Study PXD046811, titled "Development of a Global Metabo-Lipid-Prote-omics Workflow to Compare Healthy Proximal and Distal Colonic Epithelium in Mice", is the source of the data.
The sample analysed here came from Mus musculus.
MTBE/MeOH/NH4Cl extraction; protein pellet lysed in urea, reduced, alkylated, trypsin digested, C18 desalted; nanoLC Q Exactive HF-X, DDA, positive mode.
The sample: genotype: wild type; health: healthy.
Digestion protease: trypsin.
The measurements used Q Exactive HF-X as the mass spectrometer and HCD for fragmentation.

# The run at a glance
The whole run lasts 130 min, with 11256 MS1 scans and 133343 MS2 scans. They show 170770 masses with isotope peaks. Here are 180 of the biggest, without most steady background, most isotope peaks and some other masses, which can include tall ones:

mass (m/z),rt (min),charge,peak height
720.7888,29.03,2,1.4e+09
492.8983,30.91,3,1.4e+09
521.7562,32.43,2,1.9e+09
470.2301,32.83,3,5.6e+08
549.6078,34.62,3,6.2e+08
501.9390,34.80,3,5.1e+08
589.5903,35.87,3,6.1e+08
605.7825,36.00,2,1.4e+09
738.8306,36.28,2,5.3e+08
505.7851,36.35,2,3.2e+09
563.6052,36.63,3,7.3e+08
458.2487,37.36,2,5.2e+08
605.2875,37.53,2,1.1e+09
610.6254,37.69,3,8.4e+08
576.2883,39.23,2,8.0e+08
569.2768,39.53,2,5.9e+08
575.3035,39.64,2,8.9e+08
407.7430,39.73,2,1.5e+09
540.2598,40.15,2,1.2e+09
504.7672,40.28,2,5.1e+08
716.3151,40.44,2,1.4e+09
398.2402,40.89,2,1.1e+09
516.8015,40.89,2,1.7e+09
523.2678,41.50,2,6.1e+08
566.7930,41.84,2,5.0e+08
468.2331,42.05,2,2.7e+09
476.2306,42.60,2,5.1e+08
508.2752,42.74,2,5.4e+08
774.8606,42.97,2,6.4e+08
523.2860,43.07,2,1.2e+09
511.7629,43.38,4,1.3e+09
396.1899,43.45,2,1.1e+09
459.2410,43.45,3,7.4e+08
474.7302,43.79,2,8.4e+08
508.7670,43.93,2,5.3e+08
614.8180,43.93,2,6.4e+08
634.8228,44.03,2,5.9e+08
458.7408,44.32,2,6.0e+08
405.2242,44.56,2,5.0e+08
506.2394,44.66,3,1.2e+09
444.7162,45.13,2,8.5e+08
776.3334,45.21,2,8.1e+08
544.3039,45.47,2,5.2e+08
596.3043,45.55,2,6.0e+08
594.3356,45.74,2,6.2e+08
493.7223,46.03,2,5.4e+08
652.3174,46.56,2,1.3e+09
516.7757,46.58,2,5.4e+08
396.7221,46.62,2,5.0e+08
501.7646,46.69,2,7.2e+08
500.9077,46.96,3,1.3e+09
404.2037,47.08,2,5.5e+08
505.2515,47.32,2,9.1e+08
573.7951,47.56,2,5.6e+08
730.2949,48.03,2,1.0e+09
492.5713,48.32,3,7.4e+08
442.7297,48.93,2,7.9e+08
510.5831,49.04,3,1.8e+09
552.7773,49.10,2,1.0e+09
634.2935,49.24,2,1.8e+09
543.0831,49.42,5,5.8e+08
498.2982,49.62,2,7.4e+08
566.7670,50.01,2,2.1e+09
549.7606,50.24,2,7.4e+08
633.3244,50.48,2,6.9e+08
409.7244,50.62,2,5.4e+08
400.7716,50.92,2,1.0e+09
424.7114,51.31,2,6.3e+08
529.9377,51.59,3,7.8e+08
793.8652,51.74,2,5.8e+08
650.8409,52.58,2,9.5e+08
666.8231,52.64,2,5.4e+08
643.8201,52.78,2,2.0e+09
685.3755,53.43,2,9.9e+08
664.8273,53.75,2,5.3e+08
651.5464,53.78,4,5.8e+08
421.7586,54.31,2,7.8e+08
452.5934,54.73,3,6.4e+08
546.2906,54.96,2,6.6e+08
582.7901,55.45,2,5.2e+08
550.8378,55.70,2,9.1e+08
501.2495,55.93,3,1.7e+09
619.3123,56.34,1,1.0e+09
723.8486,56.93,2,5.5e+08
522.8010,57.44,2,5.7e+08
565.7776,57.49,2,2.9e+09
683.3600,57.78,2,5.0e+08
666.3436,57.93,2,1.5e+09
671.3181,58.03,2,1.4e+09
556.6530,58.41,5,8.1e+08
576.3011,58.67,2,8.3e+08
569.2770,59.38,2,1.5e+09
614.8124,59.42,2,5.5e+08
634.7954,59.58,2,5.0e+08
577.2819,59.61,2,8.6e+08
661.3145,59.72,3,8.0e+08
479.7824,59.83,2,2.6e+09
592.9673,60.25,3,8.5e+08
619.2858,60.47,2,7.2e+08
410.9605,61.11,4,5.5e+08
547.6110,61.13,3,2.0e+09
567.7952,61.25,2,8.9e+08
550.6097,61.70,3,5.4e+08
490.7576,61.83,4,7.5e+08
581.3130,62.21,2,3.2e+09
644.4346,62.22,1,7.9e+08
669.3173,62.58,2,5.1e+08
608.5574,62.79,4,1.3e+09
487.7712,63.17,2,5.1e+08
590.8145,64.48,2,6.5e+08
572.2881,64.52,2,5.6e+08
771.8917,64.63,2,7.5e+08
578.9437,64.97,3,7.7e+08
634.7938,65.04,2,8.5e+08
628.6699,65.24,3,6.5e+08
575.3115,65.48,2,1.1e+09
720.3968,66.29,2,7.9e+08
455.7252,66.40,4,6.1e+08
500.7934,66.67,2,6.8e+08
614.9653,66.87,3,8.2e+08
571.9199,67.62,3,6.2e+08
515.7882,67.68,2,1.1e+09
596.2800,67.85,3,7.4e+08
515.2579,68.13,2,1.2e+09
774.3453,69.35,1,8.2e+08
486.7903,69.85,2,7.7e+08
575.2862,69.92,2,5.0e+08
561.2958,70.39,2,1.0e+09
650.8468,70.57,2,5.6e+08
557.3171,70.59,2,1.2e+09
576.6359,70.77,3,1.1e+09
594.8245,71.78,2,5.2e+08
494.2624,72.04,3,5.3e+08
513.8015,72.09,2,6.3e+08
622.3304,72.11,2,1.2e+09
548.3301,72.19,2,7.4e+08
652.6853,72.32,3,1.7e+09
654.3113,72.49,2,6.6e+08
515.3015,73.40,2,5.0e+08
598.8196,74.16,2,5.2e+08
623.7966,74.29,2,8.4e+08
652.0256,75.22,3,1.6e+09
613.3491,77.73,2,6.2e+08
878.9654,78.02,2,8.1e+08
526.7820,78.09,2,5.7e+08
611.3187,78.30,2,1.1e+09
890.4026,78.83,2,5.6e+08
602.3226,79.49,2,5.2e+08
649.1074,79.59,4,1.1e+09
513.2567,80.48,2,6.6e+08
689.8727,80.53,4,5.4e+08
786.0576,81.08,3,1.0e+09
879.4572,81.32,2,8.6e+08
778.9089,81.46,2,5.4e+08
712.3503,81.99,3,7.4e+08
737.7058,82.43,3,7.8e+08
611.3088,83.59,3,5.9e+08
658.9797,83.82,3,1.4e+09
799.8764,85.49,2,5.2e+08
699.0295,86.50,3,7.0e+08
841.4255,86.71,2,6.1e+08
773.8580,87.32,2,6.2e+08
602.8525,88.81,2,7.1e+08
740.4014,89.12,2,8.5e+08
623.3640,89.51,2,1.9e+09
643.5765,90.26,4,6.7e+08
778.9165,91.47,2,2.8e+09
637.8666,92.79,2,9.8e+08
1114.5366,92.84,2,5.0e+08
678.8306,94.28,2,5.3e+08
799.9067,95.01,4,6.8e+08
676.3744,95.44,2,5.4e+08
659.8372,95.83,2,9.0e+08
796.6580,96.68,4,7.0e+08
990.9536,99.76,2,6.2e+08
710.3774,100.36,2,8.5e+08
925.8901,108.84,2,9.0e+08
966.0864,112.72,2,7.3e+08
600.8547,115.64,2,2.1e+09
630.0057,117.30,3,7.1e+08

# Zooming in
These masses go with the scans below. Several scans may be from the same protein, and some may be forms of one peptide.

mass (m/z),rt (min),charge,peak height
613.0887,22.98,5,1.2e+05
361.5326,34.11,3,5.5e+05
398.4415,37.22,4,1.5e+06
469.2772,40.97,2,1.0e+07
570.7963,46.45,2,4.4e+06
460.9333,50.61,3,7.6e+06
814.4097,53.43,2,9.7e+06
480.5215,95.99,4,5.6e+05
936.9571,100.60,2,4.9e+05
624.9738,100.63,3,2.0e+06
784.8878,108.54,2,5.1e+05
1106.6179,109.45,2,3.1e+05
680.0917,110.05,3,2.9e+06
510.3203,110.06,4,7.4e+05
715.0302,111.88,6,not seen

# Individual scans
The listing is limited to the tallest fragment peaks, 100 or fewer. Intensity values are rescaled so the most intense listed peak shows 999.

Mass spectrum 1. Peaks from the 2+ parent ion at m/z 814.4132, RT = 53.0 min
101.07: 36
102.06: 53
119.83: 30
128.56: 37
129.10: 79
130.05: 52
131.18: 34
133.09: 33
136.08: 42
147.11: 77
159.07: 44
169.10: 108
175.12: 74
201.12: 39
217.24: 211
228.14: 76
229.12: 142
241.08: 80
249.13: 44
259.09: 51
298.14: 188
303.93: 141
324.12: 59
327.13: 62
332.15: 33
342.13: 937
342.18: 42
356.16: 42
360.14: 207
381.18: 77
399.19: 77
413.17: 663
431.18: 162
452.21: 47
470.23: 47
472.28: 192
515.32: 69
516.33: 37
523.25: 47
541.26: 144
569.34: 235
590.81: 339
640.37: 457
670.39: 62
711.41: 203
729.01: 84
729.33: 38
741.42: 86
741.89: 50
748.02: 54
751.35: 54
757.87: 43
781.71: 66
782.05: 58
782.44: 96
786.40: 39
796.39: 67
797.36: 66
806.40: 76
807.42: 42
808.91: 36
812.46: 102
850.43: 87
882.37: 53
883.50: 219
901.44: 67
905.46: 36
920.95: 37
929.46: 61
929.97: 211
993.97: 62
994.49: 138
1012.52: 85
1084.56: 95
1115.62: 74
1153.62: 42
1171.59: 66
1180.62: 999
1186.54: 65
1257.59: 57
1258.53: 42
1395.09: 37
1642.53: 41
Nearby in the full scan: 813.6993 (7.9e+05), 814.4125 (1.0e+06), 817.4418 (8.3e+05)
Proposed peptide: VEVESGGSAAATPPLSR 90%
Source protein: TSC22 domain family protein 4 (Tsc22d4, Q9EQN3)
Fragment ions: immonium E 102.06; y1 175.12; a2 201.12; b2 229.12; y4 472.28; y5 569.34; y6 670.39; y7 741.42; y8 812.46; y9 883.50; y12 1084.56; y13-H2O 1153.62; y13 1171.59

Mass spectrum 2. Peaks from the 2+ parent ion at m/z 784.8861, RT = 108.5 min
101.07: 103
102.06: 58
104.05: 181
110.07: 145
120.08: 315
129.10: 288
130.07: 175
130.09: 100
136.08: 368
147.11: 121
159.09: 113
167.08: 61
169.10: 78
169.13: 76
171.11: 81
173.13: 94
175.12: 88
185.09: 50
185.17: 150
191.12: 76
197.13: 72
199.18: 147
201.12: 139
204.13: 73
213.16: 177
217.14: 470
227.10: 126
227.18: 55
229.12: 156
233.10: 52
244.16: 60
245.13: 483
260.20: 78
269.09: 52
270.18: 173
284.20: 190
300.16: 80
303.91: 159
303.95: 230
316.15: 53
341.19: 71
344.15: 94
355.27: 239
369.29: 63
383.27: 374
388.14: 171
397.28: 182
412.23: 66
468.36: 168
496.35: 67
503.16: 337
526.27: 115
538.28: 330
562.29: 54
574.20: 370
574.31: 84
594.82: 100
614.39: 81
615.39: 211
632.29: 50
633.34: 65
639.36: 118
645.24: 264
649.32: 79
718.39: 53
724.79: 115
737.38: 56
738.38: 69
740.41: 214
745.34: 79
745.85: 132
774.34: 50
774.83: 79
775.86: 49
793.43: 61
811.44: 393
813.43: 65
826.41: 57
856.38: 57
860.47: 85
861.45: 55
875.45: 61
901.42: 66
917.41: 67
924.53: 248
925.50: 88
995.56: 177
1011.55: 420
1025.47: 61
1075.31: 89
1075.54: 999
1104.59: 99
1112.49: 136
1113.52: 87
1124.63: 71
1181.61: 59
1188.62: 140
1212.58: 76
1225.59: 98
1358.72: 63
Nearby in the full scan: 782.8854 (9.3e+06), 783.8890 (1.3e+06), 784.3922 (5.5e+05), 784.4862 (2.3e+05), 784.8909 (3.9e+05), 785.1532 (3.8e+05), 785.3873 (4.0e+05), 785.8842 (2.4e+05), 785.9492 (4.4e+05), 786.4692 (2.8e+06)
Proposed peptide: C[+39.9949]MLDAALATLNAHGK 70%
Source protein: Stalled ribosome sensor GCN1 (Gcn1, E9PVA8), if the peptide is right
Fragment ions: immonium M 104.05; immonium H 110.07; y1-H2O 129.10; y1-NH3 130.09; y1 147.11; y2 204.13; int. LDA 300.16; y3 341.19; b3 388.14; y4 412.23; b4 503.16; y5 526.27; b5 574.20; y6 639.36; b6 645.24; y7 740.41; parent-H2O²⁺ 775.86; y8-H2O 793.43; y8 811.44; y9 924.53; y10 995.56; b10-H2O 1025.47; y12 1181.61

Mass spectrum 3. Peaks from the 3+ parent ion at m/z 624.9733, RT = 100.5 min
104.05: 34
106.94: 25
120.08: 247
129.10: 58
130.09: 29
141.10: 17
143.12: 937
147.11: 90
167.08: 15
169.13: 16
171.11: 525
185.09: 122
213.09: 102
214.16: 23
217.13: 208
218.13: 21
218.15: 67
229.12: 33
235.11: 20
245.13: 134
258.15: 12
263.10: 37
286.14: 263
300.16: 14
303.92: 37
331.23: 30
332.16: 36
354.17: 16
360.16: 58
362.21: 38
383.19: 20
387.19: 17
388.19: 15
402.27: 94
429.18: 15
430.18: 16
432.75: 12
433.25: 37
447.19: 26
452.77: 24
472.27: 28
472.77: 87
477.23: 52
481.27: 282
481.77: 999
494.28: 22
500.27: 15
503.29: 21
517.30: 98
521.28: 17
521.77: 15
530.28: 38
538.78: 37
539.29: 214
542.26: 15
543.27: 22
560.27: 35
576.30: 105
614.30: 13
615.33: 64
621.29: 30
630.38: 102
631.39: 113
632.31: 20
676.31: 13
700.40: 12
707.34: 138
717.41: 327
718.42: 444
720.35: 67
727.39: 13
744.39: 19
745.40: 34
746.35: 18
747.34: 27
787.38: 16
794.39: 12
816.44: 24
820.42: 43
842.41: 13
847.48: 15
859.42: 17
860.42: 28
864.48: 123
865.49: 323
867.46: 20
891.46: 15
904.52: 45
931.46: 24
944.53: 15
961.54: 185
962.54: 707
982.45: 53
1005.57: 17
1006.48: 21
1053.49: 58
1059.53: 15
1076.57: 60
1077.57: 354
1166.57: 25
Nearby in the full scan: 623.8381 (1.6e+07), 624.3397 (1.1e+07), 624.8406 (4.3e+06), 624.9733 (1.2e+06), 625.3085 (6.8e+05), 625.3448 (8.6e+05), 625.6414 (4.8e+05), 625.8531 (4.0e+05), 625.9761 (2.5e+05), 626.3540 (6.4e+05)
Proposed peptide: KTDFEVFDALMVDSQK 90%
Source protein: 5'-AMP-activated protein kinase subunit beta-1 (Prkab1, Q9R078)
Fragment ions: immonium M 104.05; immonium F 120.08; y1-H2O 129.10; y1-NH3 130.09; y1 147.11; y2-NH3 258.15; y6²⁺ 354.17; y3 362.21; y4 477.23; y5 576.30; b5 621.29; y6 707.34; b6 720.35; y7 820.42; y8 891.46; b8 982.45; y9 1006.48; b9 1053.49; b10 1166.57
Apparently also in the isolation window: GIDPFSLDALAK [z=2] - b2 171.11; y2 218.15; b3 286.14; y3 331.23; b4 383.19; y4 402.27; y5 517.30; y6 630.38; y7 717.41; y8 864.48; y9 961.54; y10 1076.57

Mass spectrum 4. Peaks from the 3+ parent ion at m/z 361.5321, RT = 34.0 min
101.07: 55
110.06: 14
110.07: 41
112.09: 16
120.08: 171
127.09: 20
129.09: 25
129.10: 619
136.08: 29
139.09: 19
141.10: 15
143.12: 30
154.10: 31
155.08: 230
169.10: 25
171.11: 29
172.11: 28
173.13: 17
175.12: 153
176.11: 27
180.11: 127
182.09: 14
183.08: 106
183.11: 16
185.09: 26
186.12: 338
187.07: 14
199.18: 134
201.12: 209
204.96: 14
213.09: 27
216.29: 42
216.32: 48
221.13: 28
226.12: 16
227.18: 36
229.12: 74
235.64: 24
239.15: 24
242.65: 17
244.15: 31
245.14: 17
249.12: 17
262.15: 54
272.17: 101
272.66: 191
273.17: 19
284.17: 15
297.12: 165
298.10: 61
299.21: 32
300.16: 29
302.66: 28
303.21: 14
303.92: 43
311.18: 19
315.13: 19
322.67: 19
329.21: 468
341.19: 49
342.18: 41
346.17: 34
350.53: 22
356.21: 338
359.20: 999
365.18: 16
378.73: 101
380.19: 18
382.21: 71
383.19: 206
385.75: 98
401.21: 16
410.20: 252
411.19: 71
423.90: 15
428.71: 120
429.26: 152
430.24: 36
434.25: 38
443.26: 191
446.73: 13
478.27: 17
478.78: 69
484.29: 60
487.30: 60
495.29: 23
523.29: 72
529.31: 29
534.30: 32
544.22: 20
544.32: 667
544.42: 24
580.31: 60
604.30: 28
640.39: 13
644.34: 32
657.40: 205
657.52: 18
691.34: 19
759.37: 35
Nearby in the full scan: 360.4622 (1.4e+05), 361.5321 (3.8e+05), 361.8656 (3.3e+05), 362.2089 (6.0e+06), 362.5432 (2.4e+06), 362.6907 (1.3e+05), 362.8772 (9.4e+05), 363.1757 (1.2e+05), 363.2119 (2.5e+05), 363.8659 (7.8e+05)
Proposed peptide: LLPDDKEPR 45% or ILPDDKEPR 45%
Source protein: Leukotriene-B4 omega-hydroxylase 3 (Cyp4f14, Q9EP75)
Fragment ions for the first candidate: immonium R-NH3 112.09; y1 175.12; a2 199.18; b2 227.18; y2 272.17; y5²⁺ 322.67; y6²⁺ 380.19; y3 401.21; y7²⁺ 428.71; y4 529.31; y5 644.34; y6 759.37

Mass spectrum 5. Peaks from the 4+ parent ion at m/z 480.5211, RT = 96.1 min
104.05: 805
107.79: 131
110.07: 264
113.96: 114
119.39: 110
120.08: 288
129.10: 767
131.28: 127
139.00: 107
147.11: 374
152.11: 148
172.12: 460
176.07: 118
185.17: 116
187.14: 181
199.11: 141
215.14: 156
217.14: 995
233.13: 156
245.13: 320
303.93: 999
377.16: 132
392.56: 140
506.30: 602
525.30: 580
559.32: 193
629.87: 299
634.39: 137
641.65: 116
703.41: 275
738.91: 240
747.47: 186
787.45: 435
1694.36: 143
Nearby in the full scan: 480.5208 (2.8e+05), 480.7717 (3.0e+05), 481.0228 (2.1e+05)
Proposed peptide: MLTPAFHFNILKPYVK 99%
Source protein: Leukotriene-B4 omega-hydroxylase 3 (Cyp4f14, Q9EP75) (or a close relative)
Fragment ions: immonium M 104.05; immonium H 110.07; immonium F 120.08; y1-H2O 129.10; y1 147.11; int. LT-CO 187.14; int. TP 199.11; int. LT 215.14; a2 217.14; b2 245.13; y4 506.30; y13³⁺ 525.30; y10²⁺ 629.87; y5 634.39; y11²⁺ 703.41; y12²⁺ 738.91; y6 747.47; y13²⁺ 787.45

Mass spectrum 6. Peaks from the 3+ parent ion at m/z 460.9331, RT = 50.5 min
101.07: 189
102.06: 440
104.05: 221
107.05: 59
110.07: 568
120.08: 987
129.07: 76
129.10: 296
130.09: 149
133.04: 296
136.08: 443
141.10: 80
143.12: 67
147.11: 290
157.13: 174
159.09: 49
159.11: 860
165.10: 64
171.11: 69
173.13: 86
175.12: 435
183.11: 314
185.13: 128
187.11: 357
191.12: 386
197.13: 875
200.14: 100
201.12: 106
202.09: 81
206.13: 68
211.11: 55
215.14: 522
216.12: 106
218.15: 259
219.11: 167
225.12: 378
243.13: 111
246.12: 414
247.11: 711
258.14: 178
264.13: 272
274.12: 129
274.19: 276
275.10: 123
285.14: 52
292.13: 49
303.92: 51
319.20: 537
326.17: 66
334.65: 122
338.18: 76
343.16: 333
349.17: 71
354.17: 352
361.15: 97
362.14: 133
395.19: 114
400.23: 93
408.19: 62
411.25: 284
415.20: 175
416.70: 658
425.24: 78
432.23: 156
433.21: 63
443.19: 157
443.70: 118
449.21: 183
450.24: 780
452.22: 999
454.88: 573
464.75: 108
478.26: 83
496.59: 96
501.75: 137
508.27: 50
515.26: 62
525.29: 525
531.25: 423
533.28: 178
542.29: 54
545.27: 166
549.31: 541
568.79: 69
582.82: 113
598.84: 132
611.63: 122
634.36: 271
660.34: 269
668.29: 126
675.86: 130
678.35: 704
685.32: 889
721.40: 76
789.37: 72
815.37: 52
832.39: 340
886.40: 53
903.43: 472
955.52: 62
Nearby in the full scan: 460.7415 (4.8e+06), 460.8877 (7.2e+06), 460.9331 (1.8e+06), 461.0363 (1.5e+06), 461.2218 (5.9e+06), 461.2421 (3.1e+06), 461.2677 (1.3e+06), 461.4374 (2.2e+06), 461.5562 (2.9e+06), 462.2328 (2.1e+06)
Proposed peptide: IAIQHLDKISDK 90%
Source protein: T-complex protein 1 subunit epsilon (Cct5, P80316)
Fragment ions: immonium Q 101.07; immonium H 110.07; y1-H2O 129.10; y1-NH3 130.09; y1 147.11; a2 157.13; b2 185.13; y3 349.17; y8²⁺ 478.26; y9-H2O²⁺ 533.28; y9²⁺ 542.29; y10²⁺ 598.84; y11²⁺ 634.36; y8 955.52
Apparently also in the isolation window: QYSVAFC[+57.0215]NHVR [z=3] - y1 175.12; y2 274.19; b2 292.13; y3 411.25; y4 525.29; y5 685.32; y6 832.39; y7 903.43

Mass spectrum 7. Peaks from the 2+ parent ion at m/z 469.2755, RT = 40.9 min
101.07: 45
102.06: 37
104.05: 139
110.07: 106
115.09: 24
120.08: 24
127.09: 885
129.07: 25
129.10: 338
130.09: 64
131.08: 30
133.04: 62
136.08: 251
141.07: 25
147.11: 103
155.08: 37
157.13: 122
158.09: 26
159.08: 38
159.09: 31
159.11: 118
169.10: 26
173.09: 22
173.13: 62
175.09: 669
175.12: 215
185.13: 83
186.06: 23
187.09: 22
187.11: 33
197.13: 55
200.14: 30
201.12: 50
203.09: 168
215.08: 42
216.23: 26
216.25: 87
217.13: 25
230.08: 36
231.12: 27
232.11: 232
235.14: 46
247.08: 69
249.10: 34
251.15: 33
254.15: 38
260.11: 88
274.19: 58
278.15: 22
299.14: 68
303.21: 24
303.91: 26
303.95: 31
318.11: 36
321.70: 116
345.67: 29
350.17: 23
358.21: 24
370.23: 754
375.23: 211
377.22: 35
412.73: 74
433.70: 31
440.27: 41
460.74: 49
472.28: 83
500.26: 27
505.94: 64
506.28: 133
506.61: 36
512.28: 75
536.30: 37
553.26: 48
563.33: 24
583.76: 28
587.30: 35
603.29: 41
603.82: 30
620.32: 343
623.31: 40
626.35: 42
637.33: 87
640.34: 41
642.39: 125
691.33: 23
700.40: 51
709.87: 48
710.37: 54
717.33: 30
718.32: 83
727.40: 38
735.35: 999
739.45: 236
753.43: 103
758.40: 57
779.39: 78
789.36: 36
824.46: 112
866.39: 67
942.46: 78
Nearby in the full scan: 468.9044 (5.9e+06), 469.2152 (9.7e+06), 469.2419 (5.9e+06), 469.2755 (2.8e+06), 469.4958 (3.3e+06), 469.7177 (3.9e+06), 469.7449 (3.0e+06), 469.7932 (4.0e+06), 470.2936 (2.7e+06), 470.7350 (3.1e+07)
Relative to scan 6, the neutral mass is about 443.24 Da lighter. Shared peaks include that scan's b2 and y1. Moved by the same mass, divided by the ion's charge: that scan's y8 to 512.28 (y4 here), y10²⁺ to 377.22 (y6²⁺ here), y11²⁺ to 412.73 (y7²⁺ here).
Proposed peptide: IAIQHLDK 90%
Source protein: T-complex protein 1 subunit epsilon (Cct5, P80316)
Fragment ions: immonium Q 101.07; immonium H 110.07; y1-H2O 129.10; y1-NH3 130.09; y1 147.11; a2 157.13; b2 185.13; y6²⁺ 377.22; y7²⁺ 412.73; y4 512.28; b5 563.33; y5-NH3 623.31; y5 640.34; y6 753.43; y7 824.46
Apparently also in the isolation window: AMDNMTVR [z=2] - y1 175.12; b2 203.09; y2 274.19; b3 318.11; y3 375.23; y4 506.28; y5 620.32; y6 735.35; y7 866.39

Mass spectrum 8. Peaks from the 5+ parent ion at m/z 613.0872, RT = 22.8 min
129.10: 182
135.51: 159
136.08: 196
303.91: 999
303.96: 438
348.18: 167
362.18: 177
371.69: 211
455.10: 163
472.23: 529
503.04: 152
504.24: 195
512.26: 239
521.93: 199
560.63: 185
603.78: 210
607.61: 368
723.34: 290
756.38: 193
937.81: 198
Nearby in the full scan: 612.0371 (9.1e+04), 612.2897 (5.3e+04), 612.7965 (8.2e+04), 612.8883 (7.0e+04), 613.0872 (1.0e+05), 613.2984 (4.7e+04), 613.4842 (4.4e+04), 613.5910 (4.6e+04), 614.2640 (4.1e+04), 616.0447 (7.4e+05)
Proposed peptide: no confident match

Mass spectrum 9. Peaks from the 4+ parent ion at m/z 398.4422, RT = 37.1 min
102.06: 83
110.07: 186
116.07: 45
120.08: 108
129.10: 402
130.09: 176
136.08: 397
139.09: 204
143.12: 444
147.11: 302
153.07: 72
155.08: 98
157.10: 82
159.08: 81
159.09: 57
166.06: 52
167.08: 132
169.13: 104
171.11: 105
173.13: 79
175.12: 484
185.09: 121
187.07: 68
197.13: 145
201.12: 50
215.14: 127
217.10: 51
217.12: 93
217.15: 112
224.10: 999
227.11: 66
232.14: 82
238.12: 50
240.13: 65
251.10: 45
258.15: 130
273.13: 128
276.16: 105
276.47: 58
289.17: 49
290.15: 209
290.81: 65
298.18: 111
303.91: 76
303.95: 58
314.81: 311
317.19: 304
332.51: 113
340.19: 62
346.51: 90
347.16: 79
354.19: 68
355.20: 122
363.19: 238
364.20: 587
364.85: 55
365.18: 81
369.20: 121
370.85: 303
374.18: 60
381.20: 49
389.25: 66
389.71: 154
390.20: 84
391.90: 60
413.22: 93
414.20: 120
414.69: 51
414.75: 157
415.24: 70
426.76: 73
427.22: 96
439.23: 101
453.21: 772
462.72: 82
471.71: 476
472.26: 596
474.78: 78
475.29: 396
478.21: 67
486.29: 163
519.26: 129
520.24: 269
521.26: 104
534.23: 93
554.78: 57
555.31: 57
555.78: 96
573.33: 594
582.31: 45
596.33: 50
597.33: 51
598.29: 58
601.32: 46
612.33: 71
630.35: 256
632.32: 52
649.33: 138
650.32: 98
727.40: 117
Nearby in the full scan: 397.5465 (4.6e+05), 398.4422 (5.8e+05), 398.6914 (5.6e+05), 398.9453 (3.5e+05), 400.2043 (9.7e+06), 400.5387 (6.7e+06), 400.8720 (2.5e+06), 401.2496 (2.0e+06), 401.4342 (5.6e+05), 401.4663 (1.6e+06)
Proposed peptide: DFRDHRDPVYDR 99%
Source protein: Nuclear receptor coactivator 5 (Ncoa5, Q91W39)
Fragment ions: immonium H 110.07; immonium F 120.08; immonium Y 136.08; y1 175.12; y3²⁺ 227.11; b6³⁺ 276.47; y2 290.15; b7³⁺ 314.81; b8³⁺ 347.16; b6²⁺ 414.20; y3 453.21; b7²⁺ 471.71; b8²⁺ 520.24; b4 534.23; y5 649.33

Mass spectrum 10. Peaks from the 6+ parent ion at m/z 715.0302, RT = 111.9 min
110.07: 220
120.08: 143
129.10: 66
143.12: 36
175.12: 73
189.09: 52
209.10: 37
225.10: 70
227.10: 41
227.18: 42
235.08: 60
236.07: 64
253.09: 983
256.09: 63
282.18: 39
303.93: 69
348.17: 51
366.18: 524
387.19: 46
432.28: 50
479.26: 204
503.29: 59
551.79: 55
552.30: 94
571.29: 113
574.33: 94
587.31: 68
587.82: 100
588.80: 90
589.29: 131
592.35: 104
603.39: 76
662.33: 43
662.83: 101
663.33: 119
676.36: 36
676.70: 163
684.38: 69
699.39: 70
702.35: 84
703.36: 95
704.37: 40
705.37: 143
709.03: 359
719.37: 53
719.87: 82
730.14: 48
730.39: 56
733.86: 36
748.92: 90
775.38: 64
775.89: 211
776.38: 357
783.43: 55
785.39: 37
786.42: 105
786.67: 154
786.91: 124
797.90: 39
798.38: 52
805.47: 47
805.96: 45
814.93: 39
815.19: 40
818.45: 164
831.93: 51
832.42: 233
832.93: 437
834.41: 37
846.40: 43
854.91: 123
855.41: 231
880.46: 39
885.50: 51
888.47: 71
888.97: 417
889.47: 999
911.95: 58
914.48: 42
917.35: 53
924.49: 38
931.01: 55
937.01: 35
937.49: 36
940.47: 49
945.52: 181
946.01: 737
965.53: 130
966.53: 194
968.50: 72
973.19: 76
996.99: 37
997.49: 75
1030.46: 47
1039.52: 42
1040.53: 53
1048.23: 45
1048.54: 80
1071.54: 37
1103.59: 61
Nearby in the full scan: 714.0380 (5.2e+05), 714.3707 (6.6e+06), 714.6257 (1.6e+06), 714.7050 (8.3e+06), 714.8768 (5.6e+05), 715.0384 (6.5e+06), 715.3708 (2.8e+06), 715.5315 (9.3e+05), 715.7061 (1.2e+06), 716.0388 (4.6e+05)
Proposed peptide: DTGISC[+57.0215]DPALLPEPNHVMLNHLYALSIKDGVMVLSATHR 90%
Source protein: 5'-AMP-activated protein kinase subunit beta-1 (Prkab1, Q9R078)
Fragment ions: immonium H 110.07; y1 175.12; a2 189.09; b3-H2O 256.09; b4 387.19; y5 571.29; y6 684.38; y19³⁺ 704.37; y13-NH3²⁺ 705.37; y7 783.43; y8 914.48; b9 917.35; y17²⁺ 931.01; b10 1030.46; y28³⁺ 1048.23
Apparently also in the isolation window: DHILLFNDAHFLMASLGAR [z=3] - b2 253.09; b3 366.18; b4 479.26; y5 503.29; y6 574.33; b5 592.35; y8 818.45; y9 965.53; b9 1039.52

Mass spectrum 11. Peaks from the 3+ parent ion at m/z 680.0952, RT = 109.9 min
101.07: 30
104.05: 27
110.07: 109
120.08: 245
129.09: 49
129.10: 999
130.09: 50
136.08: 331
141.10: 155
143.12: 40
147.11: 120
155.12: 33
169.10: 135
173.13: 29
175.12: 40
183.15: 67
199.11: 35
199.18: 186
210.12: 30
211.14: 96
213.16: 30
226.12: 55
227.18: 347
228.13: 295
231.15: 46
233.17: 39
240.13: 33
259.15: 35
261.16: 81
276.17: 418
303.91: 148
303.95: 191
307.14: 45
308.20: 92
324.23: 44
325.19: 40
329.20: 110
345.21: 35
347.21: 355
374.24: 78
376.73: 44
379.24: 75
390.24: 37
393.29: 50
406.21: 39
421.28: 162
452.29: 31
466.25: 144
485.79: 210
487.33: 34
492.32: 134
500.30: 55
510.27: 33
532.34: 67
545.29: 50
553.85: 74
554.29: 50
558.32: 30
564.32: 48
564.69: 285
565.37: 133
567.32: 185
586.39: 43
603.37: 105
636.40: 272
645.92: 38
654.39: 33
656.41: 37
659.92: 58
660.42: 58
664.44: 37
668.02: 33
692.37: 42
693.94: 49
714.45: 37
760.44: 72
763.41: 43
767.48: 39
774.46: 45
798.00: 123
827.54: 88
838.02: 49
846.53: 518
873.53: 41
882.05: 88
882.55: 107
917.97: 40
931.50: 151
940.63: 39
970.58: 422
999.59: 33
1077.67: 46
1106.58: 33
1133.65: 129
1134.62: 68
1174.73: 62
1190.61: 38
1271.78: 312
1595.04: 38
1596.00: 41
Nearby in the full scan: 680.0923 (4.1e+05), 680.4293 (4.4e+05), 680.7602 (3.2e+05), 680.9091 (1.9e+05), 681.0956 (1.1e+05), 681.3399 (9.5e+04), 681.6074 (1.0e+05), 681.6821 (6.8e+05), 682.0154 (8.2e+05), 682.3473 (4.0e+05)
Proposed peptide: FKAPPILPPHLLQVILNK 90%
Source protein: 5'-AMP-activated protein kinase subunit beta-1 (Prkab1, Q9R078)
Fragment ions: immonium Q 101.07; immonium H 110.07; immonium F 120.08; y1-H2O 129.10; y1-NH3 130.09; y1 147.11; b2-NH3 259.15; y2 261.16; b2 276.17; int. PPI 308.20; int. PIL 324.23; b3-H2O 329.20; b3 347.21; y3 374.24; int. APPI 379.24; int. PPIL 421.28; y4 487.33; y15³⁺ 564.69; y5 586.39; y11²⁺ 636.40; b6 654.39; y6 714.45; b7 767.48; y14²⁺ 798.00; y7 827.54; y15-NH3²⁺ 838.02; y15²⁺ 846.53; y16-NH3²⁺ 873.53; y16²⁺ 882.05; y16²⁺ 13C 882.55; y8 940.63; y9 1077.67; y10 1174.73; y11 1271.78

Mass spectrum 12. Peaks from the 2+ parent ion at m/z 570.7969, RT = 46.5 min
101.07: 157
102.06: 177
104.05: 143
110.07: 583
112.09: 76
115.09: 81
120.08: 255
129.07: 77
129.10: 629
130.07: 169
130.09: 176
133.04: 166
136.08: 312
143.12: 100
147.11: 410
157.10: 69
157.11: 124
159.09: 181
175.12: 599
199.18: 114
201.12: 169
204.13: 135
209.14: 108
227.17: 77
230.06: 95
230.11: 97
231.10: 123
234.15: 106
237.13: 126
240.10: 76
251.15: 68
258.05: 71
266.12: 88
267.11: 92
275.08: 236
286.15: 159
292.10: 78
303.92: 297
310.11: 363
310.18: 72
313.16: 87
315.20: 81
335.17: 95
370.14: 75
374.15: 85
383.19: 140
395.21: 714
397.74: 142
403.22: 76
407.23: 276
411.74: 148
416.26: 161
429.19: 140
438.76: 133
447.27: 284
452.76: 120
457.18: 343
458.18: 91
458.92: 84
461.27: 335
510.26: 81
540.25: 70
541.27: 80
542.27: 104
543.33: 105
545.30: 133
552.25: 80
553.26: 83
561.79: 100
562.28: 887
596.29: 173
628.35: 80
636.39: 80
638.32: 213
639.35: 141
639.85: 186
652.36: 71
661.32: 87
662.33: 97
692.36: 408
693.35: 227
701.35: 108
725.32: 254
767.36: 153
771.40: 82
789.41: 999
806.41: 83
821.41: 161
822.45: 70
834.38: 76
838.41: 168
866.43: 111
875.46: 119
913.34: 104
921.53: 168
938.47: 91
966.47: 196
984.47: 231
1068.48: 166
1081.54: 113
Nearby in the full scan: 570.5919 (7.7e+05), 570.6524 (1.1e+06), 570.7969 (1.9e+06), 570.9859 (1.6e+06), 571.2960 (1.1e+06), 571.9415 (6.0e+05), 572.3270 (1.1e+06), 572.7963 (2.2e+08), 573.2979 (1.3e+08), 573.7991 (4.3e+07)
Proposed peptide: RYFEEIQR 99%
Source protein: Nuclear receptor coactivator 5 (Ncoa5, Q91W39)
Fragment ions: immonium Q 101.07; immonium E 102.06; immonium R-NH3 112.09; immonium F 120.08; immonium Y 136.08; y1-H2O 157.11; y1 175.12; y2-NH3 286.15; y3 416.26; y4 545.30; parent-H2O²⁺ 561.79; parent-NH3²⁺ 562.28; b4 596.29; b5 725.32; y6 821.41; b6 838.41; b7 966.47; y7 984.47
Apparently also in the isolation window: KKIHEWVPPSTPYK [z=3] - y1 147.11; y2 310.18; y3 407.23; y6 692.36; y7 789.41; b7 921.53

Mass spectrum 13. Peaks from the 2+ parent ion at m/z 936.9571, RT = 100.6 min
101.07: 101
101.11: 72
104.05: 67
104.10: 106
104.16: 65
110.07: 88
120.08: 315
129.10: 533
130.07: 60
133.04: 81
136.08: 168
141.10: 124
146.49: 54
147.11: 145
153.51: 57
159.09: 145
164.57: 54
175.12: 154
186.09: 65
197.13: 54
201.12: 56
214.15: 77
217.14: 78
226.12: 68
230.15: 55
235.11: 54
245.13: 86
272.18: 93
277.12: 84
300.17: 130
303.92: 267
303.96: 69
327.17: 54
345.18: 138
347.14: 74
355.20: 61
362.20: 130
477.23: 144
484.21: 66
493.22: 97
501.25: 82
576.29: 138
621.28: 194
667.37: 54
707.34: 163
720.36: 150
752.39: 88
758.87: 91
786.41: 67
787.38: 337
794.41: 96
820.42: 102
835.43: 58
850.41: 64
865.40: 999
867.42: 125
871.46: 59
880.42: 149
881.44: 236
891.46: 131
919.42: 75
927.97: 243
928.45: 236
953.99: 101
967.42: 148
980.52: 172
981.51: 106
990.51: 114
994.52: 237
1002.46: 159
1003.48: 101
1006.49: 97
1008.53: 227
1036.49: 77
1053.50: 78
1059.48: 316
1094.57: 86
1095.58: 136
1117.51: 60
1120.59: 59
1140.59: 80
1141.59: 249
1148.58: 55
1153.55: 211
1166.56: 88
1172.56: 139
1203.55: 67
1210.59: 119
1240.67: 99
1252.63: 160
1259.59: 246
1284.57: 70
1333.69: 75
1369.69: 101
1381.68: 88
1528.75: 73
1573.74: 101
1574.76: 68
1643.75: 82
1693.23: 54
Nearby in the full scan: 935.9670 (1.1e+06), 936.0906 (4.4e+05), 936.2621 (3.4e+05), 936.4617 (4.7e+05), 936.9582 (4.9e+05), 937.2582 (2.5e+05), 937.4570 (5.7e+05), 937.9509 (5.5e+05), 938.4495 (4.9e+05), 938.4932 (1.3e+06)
Same neutral mass as scan 3, at another charge and at about the same time. The peaks in common include that scan's y1, y3, y4, y5, y6, y7, y8 and y9.
Proposed peptide: KTDFEVFDALMVDSQK 99%
Source protein: 5'-AMP-activated protein kinase subunit beta-1 (Prkab1, Q9R078)
Fragment ions: immonium Q 101.07; a1 101.11; immonium M 104.05; immonium F 120.08; y1-H2O 129.10; y1 147.11; b2 230.15; b3-H2O 327.17; b3 345.18; y3 362.20; y4 477.23; y5 576.29; b5 621.28; y6 707.34; b6 720.36; y7 820.42; b7-NH3 850.41; b7 867.42; y8 891.46; parent-H2O²⁺ 927.97; parent-NH3²⁺ 928.45; y9 1006.49; b9 1053.50; b10-H2O 1148.58; y10 1153.55; b10 1166.56; y11 1252.63; y12 1381.68; y13 1528.75; y14 1643.75
Apparently also in the isolation window: FDGGEEVFLSGEFNSLK [z=2] - y7 794.41; y8 881.44; y9 994.52; y10 1141.59

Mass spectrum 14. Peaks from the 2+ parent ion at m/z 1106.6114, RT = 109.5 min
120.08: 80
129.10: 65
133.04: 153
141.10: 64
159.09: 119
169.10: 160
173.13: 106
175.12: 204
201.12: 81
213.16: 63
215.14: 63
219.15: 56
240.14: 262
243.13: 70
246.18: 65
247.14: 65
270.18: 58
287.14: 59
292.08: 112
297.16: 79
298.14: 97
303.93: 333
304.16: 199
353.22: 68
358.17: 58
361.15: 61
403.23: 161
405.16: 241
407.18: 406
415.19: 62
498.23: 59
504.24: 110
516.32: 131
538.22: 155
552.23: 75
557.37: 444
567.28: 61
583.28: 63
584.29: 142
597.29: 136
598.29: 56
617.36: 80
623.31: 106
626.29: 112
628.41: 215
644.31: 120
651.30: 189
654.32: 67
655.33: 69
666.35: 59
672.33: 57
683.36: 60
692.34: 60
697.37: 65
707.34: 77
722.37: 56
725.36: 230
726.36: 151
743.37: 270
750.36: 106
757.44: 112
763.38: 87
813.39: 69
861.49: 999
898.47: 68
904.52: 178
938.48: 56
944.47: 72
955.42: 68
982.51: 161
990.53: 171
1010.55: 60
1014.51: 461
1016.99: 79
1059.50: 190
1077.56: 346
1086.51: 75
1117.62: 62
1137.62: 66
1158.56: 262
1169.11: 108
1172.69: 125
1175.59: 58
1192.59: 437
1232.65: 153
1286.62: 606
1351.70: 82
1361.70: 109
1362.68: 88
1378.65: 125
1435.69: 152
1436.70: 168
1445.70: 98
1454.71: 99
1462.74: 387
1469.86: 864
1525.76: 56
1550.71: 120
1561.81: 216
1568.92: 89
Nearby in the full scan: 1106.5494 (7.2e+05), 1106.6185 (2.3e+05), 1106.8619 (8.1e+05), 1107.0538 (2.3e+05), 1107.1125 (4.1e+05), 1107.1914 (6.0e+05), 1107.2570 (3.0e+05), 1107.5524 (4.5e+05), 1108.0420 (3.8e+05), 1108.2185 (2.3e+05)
Proposed peptide: AASQGTQVPTVTEGVAAALLLSK 60%
Source protein: Stalled ribosome sensor GCN1 (Gcn1, E9PVA8), if the peptide is right
Fragment ions: y1-H2O 129.10; b4 358.17; b5 415.19; b6-H2O 498.23; b7-H2O 626.29; b7 644.31; b8-H2O 725.36; b8-NH3 726.36; b8 743.37; y12 1172.69; y15 1469.86; y16 1568.92
Apparently also in the isolation window: FVC[+57.0215]MLVTEDNVFEAPTLVK [z=2] - y2 246.18; b2 247.14; b3 407.18; y5 557.37; b5 651.30; b6 750.36; y7 757.44; y10 1117.62; y11 1232.65; y12 1361.70; y13 1462.74; y14 1561.81

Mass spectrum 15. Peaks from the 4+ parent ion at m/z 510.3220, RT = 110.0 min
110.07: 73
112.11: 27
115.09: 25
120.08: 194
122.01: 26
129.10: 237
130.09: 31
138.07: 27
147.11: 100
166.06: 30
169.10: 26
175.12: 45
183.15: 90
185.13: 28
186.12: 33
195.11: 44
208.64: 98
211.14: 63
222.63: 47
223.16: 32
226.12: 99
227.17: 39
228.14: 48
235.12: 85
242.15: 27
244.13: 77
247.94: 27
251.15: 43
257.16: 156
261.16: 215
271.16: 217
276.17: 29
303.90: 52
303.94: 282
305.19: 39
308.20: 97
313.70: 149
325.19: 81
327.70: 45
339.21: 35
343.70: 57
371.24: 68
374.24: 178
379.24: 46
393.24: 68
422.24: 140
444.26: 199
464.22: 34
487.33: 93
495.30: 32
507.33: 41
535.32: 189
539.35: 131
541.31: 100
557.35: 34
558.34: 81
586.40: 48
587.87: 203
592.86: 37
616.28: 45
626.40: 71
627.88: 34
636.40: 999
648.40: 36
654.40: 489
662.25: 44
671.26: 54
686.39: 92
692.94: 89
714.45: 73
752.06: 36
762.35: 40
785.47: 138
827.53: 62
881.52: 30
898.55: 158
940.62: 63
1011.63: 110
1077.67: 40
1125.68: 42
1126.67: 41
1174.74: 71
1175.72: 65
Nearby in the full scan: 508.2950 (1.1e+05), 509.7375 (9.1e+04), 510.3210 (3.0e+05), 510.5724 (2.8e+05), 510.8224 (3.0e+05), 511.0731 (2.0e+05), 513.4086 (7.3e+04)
Same neutral mass as scan 11, in a different charge state and at about the same time. Shared peaks include that scan's y4, y5, y6, y7, y8, y9, y10 and y11²⁺.
Proposed peptide: FKAPPILPPHLLQVILNK 99%
Source protein: 5'-AMP-activated protein kinase subunit beta-1 (Prkab1, Q9R078)
Fragment ions: immonium H 110.07; immonium F 120.08; y1-H2O 129.10; y1-NH3 130.09; y1 147.11; int. AP 169.10; int. PI-CO 183.15; int. PP 195.11; int. PI 211.14; b4²⁺ 222.63; int. HL-CO 223.16; int. IL 227.17; int. QV 228.14; int. PH 235.12; int. LQ 242.15; y2-NH3 244.13; int. HL 251.15; y2 261.16; b5²⁺ 271.16; b2 276.17; int. PPI 308.20; b6²⁺ 327.70; y3 374.24; int. APPI 379.24; b4 444.26; y4 487.33; y9²⁺ 539.35; b5 541.31; int. PPHLL 558.34; y5 586.40; y10²⁺ 587.87; a6 626.40; y11-NH3²⁺ 627.88; y11²⁺ 636.40; b6 654.40; y12²⁺ 692.94; y6 714.45; y7 827.53; y8 940.62; y9 1077.67; y10 1174.74

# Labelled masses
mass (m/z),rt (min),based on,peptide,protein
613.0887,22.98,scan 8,unknown,-
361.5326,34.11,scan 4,LLPDDKEPR (I or L uncertain),Cyp4f14
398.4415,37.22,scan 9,DFRDHRDPVYDR,Ncoa5
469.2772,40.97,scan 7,IAIQHLDK,Cct5
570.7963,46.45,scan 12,RYFEEIQR,Ncoa5
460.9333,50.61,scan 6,IAIQHLDKISDK,Cct5
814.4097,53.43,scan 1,VEVESGGSAAATPPLSR,Tsc22d4
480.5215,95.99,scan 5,MLTPAFHFNILKPYVK,Cyp4f14 (or a close relative)
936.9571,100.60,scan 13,KTDFEVFDALMVDSQK,Prkab1
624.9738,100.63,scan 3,KTDFEVFDALMVDSQK,Prkab1
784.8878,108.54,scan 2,C[+39.9949]MLDAALATLNAHGK (uncertain),"Gcn1, if the peptide is right"
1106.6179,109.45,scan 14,AASQGTQVPTVTEGVAAALLLSK (uncertain),"Gcn1, if the peptide is right"
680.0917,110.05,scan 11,FKAPPILPPHLLQVILNK,Prkab1
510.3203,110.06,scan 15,FKAPPILPPHLLQVILNK,Prkab1
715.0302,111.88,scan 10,DTGISC[+57.0215]DPALLPEPNHVMLNHLYALSIKDGVMVLSATHR,Prkab1

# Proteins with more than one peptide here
- Scans 3, 10, 11, 13 and 15: 3 peptides of 5'-AMP-activated protein kinase subunit beta-1 (Prkab1, Q9R078). These scans cover residues 157-172 and 200-256 of its 270 residues.
- Scans 4 and 5: 2 peptides of Leukotriene-B4 omega-hydroxylase 3 (Cyp4f14, Q9EP75). These scans cover residues 150-165 and 491-499 of its 524 residues. 1 of the peptides could also come from a close relative.
- Scans 6 and 7: 2 peptides of T-complex protein 1 subunit epsilon (Cct5, P80316). These scans cover residues 143-154 of its 541 residues.
- Scans 9 and 12: 2 peptides of Nuclear receptor coactivator 5 (Ncoa5, Q91W39). These scans cover residues 98-109 and 183-190 of its 579 residues.